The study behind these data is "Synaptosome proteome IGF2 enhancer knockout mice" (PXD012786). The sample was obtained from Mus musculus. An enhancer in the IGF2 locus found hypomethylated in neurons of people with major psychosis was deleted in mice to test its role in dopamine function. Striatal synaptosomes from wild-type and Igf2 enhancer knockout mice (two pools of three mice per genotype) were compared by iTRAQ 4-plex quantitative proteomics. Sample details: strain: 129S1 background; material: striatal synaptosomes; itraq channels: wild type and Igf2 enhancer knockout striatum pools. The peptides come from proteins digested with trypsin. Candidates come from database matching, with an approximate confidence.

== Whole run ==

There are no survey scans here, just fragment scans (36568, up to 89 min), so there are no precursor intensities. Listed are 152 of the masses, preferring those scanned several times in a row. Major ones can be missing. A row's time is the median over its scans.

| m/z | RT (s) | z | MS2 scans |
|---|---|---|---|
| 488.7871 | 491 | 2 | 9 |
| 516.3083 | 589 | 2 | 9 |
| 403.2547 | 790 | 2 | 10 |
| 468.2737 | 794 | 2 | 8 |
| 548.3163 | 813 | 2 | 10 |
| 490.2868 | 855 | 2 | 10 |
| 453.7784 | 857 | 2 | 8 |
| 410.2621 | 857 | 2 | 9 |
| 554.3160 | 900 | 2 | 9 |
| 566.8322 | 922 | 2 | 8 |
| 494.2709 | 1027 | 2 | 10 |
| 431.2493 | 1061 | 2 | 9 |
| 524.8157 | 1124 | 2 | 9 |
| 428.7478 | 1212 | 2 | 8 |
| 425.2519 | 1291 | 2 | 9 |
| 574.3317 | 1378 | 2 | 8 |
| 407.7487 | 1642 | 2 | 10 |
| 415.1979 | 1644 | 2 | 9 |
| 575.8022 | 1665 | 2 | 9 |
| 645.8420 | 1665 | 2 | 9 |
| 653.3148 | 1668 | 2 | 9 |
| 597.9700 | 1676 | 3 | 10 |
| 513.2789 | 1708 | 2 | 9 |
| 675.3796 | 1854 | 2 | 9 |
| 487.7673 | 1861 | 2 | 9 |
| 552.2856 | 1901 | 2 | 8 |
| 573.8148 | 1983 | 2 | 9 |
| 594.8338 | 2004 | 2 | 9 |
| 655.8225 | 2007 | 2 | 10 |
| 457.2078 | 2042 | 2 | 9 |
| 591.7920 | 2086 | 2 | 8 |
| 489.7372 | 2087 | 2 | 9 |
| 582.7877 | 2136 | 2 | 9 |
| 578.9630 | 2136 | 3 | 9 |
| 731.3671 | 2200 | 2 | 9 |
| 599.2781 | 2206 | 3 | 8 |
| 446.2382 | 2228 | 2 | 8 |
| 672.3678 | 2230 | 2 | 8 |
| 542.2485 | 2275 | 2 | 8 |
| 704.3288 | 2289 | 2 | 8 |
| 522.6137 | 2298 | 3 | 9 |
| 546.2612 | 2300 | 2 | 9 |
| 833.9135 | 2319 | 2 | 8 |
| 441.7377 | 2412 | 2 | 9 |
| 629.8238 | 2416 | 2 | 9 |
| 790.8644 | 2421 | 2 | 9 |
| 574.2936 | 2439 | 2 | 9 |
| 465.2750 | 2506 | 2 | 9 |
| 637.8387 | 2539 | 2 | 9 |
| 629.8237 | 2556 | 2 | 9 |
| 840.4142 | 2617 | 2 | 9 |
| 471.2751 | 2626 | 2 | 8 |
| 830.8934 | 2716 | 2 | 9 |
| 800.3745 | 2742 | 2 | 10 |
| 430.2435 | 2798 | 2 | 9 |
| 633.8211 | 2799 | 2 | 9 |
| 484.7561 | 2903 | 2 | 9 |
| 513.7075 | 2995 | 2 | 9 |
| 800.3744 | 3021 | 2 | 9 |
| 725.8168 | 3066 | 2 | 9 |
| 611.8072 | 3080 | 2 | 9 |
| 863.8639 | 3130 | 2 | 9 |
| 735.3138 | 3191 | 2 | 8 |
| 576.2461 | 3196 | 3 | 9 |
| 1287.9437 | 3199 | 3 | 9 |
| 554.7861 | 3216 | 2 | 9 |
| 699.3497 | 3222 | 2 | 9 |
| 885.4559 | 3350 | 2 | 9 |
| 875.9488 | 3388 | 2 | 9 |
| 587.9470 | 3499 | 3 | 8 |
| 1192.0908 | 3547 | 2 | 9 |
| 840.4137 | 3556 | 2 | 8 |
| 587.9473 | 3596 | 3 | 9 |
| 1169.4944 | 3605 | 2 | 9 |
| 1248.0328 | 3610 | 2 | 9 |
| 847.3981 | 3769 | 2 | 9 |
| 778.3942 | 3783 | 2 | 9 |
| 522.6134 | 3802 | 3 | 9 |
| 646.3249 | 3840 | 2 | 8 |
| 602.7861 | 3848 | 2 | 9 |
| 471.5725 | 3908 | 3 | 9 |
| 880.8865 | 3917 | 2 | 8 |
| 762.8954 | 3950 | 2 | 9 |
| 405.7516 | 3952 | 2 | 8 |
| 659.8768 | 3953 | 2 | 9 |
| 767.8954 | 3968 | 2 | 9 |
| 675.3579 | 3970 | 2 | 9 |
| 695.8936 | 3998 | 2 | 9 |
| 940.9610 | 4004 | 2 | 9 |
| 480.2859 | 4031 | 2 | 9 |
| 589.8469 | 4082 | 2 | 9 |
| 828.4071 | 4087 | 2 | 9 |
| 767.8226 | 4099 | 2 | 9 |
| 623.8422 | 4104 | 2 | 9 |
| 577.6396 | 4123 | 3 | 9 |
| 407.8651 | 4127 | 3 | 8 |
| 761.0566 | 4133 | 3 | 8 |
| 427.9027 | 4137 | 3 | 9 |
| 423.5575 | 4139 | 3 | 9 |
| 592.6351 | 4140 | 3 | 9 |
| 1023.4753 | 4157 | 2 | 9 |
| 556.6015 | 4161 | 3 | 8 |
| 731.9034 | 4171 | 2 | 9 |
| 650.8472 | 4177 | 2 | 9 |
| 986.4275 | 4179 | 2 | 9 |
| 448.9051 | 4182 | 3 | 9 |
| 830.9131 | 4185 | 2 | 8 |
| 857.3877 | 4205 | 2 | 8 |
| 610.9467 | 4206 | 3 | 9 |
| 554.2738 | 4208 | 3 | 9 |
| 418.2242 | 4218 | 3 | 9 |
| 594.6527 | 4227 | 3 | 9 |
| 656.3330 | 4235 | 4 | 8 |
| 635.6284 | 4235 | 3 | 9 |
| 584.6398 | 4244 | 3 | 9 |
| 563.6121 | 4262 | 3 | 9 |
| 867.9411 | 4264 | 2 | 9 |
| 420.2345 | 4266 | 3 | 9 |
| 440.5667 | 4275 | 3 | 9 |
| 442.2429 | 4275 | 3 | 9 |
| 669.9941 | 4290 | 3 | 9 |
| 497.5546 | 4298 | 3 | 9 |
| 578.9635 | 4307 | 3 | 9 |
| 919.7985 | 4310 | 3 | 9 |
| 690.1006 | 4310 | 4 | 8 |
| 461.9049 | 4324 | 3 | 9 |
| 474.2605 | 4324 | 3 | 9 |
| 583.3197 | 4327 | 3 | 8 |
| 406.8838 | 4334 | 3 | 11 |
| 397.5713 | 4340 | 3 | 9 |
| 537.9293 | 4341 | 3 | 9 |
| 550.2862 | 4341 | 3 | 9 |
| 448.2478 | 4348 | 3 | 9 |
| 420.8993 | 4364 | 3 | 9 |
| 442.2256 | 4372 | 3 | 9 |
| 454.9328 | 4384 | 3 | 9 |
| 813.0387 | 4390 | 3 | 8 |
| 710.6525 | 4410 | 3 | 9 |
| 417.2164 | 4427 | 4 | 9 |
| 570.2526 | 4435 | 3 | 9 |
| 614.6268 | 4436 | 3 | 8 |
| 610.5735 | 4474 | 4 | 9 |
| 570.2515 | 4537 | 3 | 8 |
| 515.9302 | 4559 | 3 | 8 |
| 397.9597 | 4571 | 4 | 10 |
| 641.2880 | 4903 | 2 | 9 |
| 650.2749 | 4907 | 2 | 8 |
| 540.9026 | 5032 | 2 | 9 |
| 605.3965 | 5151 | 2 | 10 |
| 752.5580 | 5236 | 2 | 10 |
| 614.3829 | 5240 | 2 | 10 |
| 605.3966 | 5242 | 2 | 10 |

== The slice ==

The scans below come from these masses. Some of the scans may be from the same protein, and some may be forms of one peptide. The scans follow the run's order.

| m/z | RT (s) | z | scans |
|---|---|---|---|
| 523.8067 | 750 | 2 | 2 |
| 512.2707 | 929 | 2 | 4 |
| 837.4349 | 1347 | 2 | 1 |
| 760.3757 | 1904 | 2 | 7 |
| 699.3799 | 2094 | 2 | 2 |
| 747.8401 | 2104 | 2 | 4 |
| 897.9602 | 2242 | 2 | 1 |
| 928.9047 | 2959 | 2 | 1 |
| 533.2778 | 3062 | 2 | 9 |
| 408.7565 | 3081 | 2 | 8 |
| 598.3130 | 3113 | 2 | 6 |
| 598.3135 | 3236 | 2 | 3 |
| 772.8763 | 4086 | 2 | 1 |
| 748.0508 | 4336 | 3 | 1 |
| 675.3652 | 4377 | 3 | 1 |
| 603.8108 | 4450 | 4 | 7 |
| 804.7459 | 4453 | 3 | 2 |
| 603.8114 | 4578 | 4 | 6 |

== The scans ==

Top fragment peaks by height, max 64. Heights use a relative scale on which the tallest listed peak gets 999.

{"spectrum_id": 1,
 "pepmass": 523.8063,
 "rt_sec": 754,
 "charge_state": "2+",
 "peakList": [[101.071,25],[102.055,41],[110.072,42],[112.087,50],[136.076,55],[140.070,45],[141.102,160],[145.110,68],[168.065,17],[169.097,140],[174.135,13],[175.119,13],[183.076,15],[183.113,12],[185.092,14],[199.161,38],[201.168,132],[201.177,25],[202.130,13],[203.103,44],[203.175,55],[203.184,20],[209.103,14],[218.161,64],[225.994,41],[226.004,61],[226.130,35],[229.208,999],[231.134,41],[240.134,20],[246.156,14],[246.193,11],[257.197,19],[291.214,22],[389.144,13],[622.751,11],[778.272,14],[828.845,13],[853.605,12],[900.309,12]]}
Assignment: no reliable match

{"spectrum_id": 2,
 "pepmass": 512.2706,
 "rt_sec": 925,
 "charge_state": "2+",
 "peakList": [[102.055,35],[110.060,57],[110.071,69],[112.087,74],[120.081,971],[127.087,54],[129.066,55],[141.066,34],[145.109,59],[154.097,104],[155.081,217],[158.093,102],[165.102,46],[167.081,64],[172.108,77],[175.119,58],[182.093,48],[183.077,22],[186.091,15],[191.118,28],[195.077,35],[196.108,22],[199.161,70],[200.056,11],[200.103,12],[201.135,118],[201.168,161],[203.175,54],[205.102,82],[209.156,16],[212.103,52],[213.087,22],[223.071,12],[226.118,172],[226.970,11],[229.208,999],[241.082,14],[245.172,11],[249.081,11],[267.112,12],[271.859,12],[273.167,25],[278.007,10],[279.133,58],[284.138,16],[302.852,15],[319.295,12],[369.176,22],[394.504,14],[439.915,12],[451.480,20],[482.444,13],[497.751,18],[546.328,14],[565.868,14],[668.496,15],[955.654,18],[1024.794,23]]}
Assignment: none found

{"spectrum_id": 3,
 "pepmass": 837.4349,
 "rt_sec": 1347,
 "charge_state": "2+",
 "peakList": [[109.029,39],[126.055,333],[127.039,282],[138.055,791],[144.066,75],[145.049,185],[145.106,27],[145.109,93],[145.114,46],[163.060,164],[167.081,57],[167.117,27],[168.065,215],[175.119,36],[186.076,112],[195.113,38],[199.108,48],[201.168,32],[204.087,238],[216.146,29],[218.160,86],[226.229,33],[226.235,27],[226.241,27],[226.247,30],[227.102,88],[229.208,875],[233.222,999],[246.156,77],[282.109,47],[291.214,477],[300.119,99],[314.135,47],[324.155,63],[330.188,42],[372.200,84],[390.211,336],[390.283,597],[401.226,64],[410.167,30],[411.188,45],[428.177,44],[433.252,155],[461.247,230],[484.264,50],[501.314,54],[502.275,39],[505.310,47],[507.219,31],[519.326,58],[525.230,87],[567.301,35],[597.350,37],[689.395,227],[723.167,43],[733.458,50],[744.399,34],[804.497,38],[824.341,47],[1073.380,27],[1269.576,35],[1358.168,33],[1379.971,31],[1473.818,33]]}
Assignment: [iTRAQ4plex]-TSGAPPESNPSDVK[iTRAQ4plex] 0.99
From: Neurofascin (Nfasc, Q810U3)
Marked peaks: y2 = 390.283 | y1 = 291.214 | b3 = 390.211 | b4 = 461.247 | y5 = 689.395 | a4 = 433.252 | internal PSD = 300.119 | whole tag = 145.109 | internal PPESN = 525.230 | a1 = 218.160 | b3-18 = 372.200 | b1 = 246.156 | internal PPE = 324.155 | internal PES = 314.135 | internal PSD-18 = 282.109 | y3 = 505.310 | internal PPES = 411.188 | internal PESN = 428.177

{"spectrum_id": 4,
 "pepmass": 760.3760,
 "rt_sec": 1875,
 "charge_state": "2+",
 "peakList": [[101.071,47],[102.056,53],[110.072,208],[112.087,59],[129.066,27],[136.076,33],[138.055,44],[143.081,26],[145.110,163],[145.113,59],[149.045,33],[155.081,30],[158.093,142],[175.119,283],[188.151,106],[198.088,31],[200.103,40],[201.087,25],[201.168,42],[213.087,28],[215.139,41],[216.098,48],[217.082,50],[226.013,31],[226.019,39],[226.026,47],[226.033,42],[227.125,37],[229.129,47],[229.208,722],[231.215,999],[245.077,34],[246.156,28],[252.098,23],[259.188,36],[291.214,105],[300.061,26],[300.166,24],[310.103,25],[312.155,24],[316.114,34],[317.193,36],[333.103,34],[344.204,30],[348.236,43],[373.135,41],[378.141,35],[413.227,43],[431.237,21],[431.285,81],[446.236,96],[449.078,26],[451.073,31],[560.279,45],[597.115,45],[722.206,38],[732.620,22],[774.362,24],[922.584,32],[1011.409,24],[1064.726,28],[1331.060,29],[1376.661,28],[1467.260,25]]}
Assignment: [iTRAQ4plex]-AQSELSGAADEAAR 0.99
From: ATP synthase F(1) complex subunit delta, mitochondrial (Atp5f1d, Q9D3D9)
Marked peaks: y1 = 175.119 | whole tag = 145.110 | y1-17 = 158.093 | a1 = 188.151 | y4 = 446.236 | imm. R-17 = 112.087 | imm. E = 102.056 | imm. Q = 101.071 | y2-17 = 229.129 | b4 = 560.279 | b3-18 = 413.227 | y3 = 317.193 | b2 = 344.204 | y2 = 246.156 | y3-17 = 300.166 | b3 = 431.237

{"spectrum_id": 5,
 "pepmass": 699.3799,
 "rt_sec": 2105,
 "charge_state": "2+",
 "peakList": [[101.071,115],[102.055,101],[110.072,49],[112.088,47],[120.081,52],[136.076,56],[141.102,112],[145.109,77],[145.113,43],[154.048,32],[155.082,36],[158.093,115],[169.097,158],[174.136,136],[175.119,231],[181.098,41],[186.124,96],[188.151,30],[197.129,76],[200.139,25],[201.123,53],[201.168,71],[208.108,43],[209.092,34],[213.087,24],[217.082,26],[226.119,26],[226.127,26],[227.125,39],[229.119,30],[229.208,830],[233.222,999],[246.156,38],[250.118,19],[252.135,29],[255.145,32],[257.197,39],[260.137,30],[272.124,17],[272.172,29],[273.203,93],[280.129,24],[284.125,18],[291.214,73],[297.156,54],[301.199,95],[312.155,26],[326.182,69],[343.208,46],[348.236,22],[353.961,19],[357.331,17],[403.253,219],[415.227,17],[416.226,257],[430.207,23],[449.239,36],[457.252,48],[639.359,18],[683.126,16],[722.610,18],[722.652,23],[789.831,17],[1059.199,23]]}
Assignment: [iTRAQ4plex]-GVDLTEPAQPAR 0.99
From: Ras-related protein Rab-5A (Rab5a, Q9CQD1)
Marked peaks: b3 = 416.226 | y1 = 175.119 | a1 = 174.136 | y1-17 = 158.093 | imm. Q = 101.071 | imm. E = 102.055 | b2 = 301.199 | a2 = 273.203 | whole tag = 145.109 | y3-17 = 326.182 | internal PAQ = 297.156 | imm. R-17 = 112.088 | y3 = 343.208 | y2 = 246.156 | y6 = 639.359

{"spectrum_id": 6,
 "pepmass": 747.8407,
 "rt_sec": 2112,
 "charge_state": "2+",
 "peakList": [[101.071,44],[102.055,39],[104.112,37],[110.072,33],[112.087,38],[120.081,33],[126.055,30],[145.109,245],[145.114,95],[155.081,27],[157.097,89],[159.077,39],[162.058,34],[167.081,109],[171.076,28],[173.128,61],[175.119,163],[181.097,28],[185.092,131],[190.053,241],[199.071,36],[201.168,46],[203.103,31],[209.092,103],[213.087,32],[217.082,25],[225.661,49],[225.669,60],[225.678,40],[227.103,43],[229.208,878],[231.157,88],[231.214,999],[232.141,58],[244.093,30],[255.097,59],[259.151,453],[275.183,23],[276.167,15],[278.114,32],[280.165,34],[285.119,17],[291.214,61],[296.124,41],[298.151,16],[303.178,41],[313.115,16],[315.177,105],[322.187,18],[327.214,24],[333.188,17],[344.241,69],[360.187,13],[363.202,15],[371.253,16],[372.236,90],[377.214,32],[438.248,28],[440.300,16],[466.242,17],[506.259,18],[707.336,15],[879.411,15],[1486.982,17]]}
Assignment: [Acetyl]-M[Oxidation]EPSLATGGSETTR 0.90
From: Probable proton-coupled zinc antiporter SLC30A3 (Slc30a3, P97441)
Marked peaks: b1 = 190.053 | y1 = 175.119 | b2-64 = 255.097 | imm. E = 102.055 | imm. R-17 = 112.087 | a1 = 162.058 | y3 = 377.214 | y4 = 506.259 | y2 = 276.167 | y9 = 879.411 | y7 = 707.336 | y3-17 = 360.187

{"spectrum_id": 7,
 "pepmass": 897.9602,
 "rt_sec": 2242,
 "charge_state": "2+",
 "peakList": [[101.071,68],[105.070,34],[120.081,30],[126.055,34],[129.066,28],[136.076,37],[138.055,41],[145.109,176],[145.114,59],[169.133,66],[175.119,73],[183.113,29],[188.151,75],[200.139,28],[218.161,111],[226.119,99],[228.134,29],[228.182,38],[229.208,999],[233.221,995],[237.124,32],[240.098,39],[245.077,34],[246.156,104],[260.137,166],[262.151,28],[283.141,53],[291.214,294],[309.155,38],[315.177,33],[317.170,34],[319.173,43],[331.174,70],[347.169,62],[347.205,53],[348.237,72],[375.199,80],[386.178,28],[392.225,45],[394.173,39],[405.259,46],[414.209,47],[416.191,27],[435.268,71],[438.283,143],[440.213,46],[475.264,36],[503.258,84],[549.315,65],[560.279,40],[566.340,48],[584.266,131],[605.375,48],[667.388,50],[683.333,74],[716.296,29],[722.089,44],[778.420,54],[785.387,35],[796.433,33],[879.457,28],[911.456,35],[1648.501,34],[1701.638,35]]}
Assignment: [iTRAQ4plex]-TEQGPQVDETQFK[iTRAQ4plex] 0.99
From: Aldehyde dehydrogenase, mitochondrial (Aldh2, P47738)
Marked peaks: y1 = 291.214 | whole tag = 145.109 | y2 = 438.283 | a1 = 218.161 | b1 = 246.156 | b3 = 503.258 | b2 = 375.199 | imm. Q = 101.071 | y3-17 = 549.315 | y5-18 = 778.420 | internal QGP = 283.141 | a2 = 347.205 | y4 = 667.388 | y3 = 566.340 | internal PQVD = 440.213 | b4 = 560.279 | a3 = 475.264 | y6 = 911.456 | b6 = 785.387 | y5 = 796.433 | imm. F = 120.081

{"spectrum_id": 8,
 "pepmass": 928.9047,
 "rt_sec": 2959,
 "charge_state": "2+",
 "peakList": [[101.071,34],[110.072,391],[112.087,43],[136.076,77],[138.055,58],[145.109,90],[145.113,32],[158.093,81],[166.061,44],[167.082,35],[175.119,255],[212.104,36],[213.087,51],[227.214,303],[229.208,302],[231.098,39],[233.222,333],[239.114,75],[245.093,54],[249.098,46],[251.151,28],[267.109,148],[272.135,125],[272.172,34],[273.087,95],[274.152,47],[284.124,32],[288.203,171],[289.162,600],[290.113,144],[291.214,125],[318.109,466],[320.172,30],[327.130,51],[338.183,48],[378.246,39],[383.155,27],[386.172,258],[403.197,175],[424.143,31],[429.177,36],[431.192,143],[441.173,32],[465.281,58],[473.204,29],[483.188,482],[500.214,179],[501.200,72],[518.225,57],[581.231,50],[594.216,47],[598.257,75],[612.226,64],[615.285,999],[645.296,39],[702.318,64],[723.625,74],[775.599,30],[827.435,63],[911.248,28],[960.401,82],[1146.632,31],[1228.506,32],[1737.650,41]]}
Assignment: unknown

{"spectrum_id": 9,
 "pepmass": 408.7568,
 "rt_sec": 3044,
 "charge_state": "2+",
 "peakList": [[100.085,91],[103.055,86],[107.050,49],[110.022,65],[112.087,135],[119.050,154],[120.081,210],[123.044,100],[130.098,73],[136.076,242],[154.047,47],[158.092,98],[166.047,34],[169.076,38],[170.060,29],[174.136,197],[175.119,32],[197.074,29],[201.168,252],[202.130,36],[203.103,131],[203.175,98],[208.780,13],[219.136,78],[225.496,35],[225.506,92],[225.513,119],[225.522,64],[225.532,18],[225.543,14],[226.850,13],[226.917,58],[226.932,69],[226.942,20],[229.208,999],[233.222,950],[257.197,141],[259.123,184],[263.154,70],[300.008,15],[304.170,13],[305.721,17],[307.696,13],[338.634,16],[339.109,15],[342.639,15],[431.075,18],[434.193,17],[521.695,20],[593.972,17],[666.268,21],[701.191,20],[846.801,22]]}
Assignment: no peptide assigned

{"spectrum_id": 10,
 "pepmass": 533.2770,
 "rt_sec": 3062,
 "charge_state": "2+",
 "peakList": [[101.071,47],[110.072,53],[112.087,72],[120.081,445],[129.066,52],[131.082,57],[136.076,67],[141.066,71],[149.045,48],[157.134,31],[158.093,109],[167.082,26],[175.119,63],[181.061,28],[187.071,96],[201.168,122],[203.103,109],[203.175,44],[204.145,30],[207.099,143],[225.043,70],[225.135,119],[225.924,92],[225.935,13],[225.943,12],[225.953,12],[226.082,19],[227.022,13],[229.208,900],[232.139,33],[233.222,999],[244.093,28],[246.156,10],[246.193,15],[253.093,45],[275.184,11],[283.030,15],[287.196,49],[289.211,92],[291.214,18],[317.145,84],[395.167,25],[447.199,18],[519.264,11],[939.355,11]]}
Assignment: unassigned

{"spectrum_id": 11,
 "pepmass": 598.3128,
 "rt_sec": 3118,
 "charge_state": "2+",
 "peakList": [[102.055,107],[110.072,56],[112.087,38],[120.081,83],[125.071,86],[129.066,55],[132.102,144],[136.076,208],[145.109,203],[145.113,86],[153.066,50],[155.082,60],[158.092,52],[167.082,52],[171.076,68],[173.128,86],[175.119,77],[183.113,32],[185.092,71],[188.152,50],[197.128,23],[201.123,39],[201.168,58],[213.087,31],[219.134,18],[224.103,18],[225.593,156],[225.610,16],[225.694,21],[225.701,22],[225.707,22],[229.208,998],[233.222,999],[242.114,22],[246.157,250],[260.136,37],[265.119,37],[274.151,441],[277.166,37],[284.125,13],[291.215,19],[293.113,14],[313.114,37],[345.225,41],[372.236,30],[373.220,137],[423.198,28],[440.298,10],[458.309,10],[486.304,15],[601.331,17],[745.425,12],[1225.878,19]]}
Assignment: [iTRAQ4plex]-EVLDSTTSSL 0.80; none of these 0.20
From: Metabotropic glutamate receptor 3 (Grm3, Q9QYS2), if the peptide is right
Marked peaks: b1 = 274.151 | a1 = 246.157 | whole tag = 145.109 | y1 = 132.102 | b2 = 373.220 | imm. E = 102.055 | a2 = 345.225 | y2-18 = 201.123 | y2 = 219.134 | b4 = 601.331 | b3 = 486.304 | a3 = 458.309

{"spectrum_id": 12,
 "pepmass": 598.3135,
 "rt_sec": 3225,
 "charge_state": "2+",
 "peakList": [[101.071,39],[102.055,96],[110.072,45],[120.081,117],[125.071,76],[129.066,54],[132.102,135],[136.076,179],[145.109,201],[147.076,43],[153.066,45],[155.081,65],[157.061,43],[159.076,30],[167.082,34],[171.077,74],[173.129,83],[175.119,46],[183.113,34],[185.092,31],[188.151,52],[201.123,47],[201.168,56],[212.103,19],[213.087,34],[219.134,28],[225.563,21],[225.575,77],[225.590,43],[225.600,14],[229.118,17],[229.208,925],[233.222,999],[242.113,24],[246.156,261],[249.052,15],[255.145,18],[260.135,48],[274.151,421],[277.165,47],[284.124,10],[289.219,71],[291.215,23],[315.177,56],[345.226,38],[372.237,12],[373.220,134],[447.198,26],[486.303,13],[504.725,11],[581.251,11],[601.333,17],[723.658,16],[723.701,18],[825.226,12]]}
Assignment: [iTRAQ4plex]-EVLDSTTSSL 0.75; none of these 0.25
From: Metabotropic glutamate receptor 3 (Grm3, Q9QYS2), if the peptide is right
Marked peaks: b1 = 274.151 | a1 = 246.156 | whole tag = 145.109 | y1 = 132.102 | b2 = 373.220 | imm. E = 102.055 | y2-18 = 201.123 | a2 = 345.226 | y2 = 219.134 | b4 = 601.333 | b3 = 486.303

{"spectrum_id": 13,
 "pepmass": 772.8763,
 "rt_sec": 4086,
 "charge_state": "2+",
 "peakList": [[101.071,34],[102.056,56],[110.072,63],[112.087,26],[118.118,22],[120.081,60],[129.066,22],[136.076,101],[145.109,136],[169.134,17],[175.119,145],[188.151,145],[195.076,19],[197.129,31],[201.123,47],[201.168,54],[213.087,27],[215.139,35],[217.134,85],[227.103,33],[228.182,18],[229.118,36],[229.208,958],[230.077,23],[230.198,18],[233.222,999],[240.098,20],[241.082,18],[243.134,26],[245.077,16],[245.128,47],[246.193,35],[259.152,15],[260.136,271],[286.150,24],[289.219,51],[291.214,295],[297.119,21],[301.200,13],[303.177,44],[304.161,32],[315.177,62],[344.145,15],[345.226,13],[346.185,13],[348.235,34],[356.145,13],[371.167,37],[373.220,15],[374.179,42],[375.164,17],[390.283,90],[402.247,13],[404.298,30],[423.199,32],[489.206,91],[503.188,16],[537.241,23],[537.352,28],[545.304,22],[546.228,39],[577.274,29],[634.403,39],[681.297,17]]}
Assignment: [iTRAQ4plex]-DNN[Deamidated]GYSDPFVK[iTRAQ4plex] 0.90; [iTRAQ4plex]-DN[Deamidated]NGYSDPFVK[iTRAQ4plex] 0.05
Positional isomers that this scan does not fully resolve.
From: Protein piccolo (Pclo, Q9QYX7)
Marked peaks (top candidate): y1 = 291.214 | b1 = 260.136 | whole tag = 145.109 | imm. Y = 136.076 | b3 = 489.206 | y2 = 390.283 | imm. F = 120.081 | b2 = 374.179 | y4 = 634.403 | b4 = 546.228 | y3 = 537.352 | a2 = 346.185

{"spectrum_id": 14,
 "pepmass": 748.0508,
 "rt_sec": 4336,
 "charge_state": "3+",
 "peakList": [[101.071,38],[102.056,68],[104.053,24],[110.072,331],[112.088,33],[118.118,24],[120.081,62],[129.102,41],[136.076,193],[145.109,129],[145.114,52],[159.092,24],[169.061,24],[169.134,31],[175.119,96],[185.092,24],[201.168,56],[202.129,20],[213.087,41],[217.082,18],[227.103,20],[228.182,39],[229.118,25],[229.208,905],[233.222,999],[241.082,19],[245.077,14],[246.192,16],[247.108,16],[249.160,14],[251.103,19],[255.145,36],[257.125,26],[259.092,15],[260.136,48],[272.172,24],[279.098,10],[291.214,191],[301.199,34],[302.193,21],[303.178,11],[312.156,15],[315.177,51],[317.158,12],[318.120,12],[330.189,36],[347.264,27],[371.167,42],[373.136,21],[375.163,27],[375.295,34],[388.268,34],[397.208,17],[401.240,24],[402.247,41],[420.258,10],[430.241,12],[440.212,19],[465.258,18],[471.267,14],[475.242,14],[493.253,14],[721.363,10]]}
Assignment: [iTRAQ4plex]-GQYLDYEK[iTRAQ4plex]EEVEAQPR 0.90
From: Voltage-dependent N-type calcium channel subunit alpha-1B (Cacna1b, O55017)
Marked peaks: imm. Y = 136.076 | whole tag = 145.109 | y1 = 175.119 | imm. E = 102.056 | imm. Q = 101.071 | y2-17 = 255.145 | b2 = 330.189 | imm. R-17 = 112.088 | y2 = 272.172 | a2 = 302.193 | b1 = 202.129 | a3 = 465.258 | y4 = 471.267 | b3-18 = 475.242 | b3 = 493.253 | b5 = 721.363

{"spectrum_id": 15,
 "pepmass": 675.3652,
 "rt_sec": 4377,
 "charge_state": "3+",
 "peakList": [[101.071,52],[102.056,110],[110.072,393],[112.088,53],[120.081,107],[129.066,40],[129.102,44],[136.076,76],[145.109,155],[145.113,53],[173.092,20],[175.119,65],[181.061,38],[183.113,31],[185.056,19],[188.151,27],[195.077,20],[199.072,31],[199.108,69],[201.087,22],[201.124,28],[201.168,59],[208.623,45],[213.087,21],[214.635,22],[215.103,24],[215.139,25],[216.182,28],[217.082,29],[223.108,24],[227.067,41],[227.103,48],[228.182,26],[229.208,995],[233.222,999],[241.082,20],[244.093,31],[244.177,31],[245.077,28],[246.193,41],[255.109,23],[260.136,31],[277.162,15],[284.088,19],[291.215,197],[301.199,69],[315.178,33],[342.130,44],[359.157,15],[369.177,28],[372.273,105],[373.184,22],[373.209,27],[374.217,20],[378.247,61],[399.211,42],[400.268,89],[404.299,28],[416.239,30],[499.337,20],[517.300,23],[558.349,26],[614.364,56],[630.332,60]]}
Assignment: [iTRAQ4plex]-VGVVDEVVPEDQVHSK[iTRAQ4plex] 0.90
From: Enoyl-CoA delta isomerase 1, mitochondrial (Eci1, P42125)
Marked peaks: imm. H = 110.072 | y1 = 291.215 | whole tag = 145.109 | imm. E = 102.056 | a3 = 372.273 | b3 = 400.268 | b2 = 301.199 | y2 = 378.247 | b5 = 614.364 | imm. Q = 101.071 | internal PED = 342.130 | b1 = 244.177 | a1 = 216.182 | b4 = 499.337

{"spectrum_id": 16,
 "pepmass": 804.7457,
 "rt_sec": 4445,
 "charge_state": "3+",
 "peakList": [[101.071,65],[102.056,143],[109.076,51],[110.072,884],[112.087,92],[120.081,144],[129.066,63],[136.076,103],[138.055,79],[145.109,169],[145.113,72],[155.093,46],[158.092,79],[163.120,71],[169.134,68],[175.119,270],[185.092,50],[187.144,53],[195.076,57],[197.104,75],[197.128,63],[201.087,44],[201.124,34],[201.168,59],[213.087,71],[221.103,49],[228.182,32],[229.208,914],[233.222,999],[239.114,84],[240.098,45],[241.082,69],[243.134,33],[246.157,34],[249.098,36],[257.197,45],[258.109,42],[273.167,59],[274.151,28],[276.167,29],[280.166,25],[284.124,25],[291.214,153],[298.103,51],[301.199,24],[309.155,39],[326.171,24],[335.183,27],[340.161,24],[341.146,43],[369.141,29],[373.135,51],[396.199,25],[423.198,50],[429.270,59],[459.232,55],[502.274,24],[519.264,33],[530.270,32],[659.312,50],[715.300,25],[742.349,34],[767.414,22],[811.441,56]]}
Assignment: [iTRAQ4plex]-QEGAETLELSADGRPVTTHTR 0.90
From: Vesicular glutamate transporter 1 (Slc17a7, Q3TXX4)
Marked peaks: imm. H = 110.072 | y1 = 175.119 | whole tag = 145.109 | imm. E = 102.056 | imm. R-17 = 112.087 | y1-17 = 158.092 | imm. Q = 101.071 | b1 = 273.167 | y7 = 811.441 | b3 = 459.232 | b5 = 659.312 | internal EGA-18 = 240.098 | internal EGA = 258.109 | b6-18 = 742.349 | b4 = 530.270 | y2 = 276.167 | y3-17 = 396.199 | internal TTH = 340.161 | a4 = 502.274

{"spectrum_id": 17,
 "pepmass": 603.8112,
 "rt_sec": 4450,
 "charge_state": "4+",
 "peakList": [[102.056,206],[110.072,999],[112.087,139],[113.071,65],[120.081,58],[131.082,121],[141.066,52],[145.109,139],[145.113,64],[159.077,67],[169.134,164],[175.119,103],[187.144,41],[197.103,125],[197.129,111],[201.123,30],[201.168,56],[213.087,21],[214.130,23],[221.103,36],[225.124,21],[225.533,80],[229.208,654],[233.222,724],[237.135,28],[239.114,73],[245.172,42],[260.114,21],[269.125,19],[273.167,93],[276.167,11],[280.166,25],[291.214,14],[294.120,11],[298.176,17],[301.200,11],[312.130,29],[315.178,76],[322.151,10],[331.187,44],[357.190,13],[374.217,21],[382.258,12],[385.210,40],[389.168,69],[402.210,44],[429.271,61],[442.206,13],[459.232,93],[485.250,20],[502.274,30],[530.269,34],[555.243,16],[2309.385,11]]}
Same neutral mass as scan 16, in a different charge state and at about the same time. Shared peaks include that scan's b1, b3, b4, y1 and y2.
Assignment: [iTRAQ4plex]-QEGAETLELSADGRPVTTHTR 0.90
From: Vesicular glutamate transporter 1 (Slc17a7, Q3TXX4)
Marked peaks: imm. H = 110.072 | imm. E = 102.056 | imm. R-17 = 112.087 | whole tag = 145.109 | y1 = 175.119 | b1 = 273.167 | b3 = 459.232 | b2 = 402.210 | a1 = 245.172 | b4 = 530.269 | a4 = 502.274 | internal PVT-18 = 280.166 | a2 = 374.217 | internal PVT = 298.176 | b3-17 = 442.206 | y2 = 276.167

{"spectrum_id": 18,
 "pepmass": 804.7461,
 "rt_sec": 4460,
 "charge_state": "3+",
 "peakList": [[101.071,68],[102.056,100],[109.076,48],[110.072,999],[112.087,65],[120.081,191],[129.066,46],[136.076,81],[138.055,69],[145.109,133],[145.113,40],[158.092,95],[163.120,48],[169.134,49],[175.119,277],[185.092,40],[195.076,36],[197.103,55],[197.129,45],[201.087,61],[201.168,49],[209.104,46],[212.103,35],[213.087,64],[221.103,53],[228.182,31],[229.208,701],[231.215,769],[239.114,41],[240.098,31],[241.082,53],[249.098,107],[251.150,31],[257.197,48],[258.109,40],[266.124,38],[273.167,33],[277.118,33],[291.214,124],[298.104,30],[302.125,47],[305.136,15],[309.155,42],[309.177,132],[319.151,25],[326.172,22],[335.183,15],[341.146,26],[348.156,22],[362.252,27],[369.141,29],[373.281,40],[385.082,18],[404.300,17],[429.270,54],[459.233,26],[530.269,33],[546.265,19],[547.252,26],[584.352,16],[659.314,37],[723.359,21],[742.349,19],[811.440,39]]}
The same neutral mass as scan 17, at another charge and at about the same time. Shared peaks include that scan's b1, b3, b4 and y1.
Assignment: [iTRAQ4plex]-QEGAETLELSADGRPVTTHTR 0.90
From: Vesicular glutamate transporter 1 (Slc17a7, Q3TXX4)
Marked peaks: imm. H = 110.072 | y1 = 175.119 | whole tag = 145.109 | imm. E = 102.056 | y1-17 = 158.092 | imm. Q = 101.071 | imm. R-17 = 112.087 | internal EGA = 258.109 | y7 = 811.440 | b5 = 659.314 | b1 = 273.167 | b4 = 530.269 | internal EGA-18 = 240.098 | b3 = 459.233 | b6-18 = 742.349

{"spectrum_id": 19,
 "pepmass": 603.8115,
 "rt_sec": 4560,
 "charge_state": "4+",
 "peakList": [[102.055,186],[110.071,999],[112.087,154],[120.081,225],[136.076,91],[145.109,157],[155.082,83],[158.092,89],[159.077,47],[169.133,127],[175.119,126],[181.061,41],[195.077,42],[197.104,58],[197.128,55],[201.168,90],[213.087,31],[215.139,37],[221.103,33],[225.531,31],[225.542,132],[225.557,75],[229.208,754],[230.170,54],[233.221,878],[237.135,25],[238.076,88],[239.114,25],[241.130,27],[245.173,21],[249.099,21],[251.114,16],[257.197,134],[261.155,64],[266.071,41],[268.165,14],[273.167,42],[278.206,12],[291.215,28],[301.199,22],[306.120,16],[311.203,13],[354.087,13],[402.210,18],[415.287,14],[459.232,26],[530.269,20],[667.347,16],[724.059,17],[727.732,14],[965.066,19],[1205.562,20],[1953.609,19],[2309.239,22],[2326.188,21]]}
The same neutral mass as scan 18, in a different charge state, but 2 min later. Shared peaks include that scan's b1, b3, b4 and y1.
Assignment: [iTRAQ4plex]-QEGAETLELSADGRPVTTHTR 0.90
From: Vesicular glutamate transporter 1 (Slc17a7, Q3TXX4)
Marked peaks: imm. H = 110.071 | imm. E = 102.055 | whole tag = 145.109 | imm. R-17 = 112.087 | y1 = 175.119 | y1-17 = 158.092 | b1 = 273.167 | b3 = 459.232 | a1 = 245.173 | b4 = 530.269 | b2 = 402.210

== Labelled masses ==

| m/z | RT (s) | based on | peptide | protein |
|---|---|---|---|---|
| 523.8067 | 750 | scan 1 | no label | - |
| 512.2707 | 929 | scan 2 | no label | - |
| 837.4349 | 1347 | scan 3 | [iTRAQ4plex]-TSGAPPESNPSDVK[iTRAQ4plex] | Nfasc |
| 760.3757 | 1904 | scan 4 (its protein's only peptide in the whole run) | [iTRAQ4plex]-AQSELSGAADEAAR | Atp5f1d (rests on one peptide) |
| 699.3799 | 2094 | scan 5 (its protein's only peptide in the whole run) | [iTRAQ4plex]-GVDLTEPAQPAR | Rab5a (rests on one peptide) |
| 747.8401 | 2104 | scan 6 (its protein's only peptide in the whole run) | [Acetyl]-M[Oxidation]EPSLATGGSETTR | Slc30a3 (rests on one peptide) |
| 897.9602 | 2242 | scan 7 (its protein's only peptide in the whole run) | [iTRAQ4plex]-TEQGPQVDETQFK[iTRAQ4plex] | Aldh2 (rests on one peptide) |
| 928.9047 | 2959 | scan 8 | no label | - |
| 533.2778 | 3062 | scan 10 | no label | - |
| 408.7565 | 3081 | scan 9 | no label | - |
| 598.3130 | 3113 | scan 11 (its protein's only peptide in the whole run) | [iTRAQ4plex]-EVLDSTTSSL (uncertain) | Grm3, if the peptide is right (rests on one peptide) |
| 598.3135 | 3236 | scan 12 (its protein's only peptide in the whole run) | [iTRAQ4plex]-EVLDSTTSSL (uncertain) | Grm3, if the peptide is right (rests on one peptide) |
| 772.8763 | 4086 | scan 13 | [iTRAQ4plex]-DNN[Deamidated]GYSDPFVK[iTRAQ4plex] (site uncertain) | Pclo |
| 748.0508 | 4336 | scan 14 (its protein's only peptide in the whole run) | [iTRAQ4plex]-GQYLDYEK[iTRAQ4plex]EEVEAQPR | Cacna1b (rests on one peptide) |
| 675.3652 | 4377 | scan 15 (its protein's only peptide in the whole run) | [iTRAQ4plex]-VGVVDEVVPEDQVHSK[iTRAQ4plex] | Eci1 (rests on one peptide) |
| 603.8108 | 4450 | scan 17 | [iTRAQ4plex]-QEGAETLELSADGRPVTTHTR | Slc17a7 |
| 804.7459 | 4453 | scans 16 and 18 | [iTRAQ4plex]-QEGAETLELSADGRPVTTHTR | Slc17a7 |
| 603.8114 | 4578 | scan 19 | [iTRAQ4plex]-QEGAETLELSADGRPVTTHTR | Slc17a7 |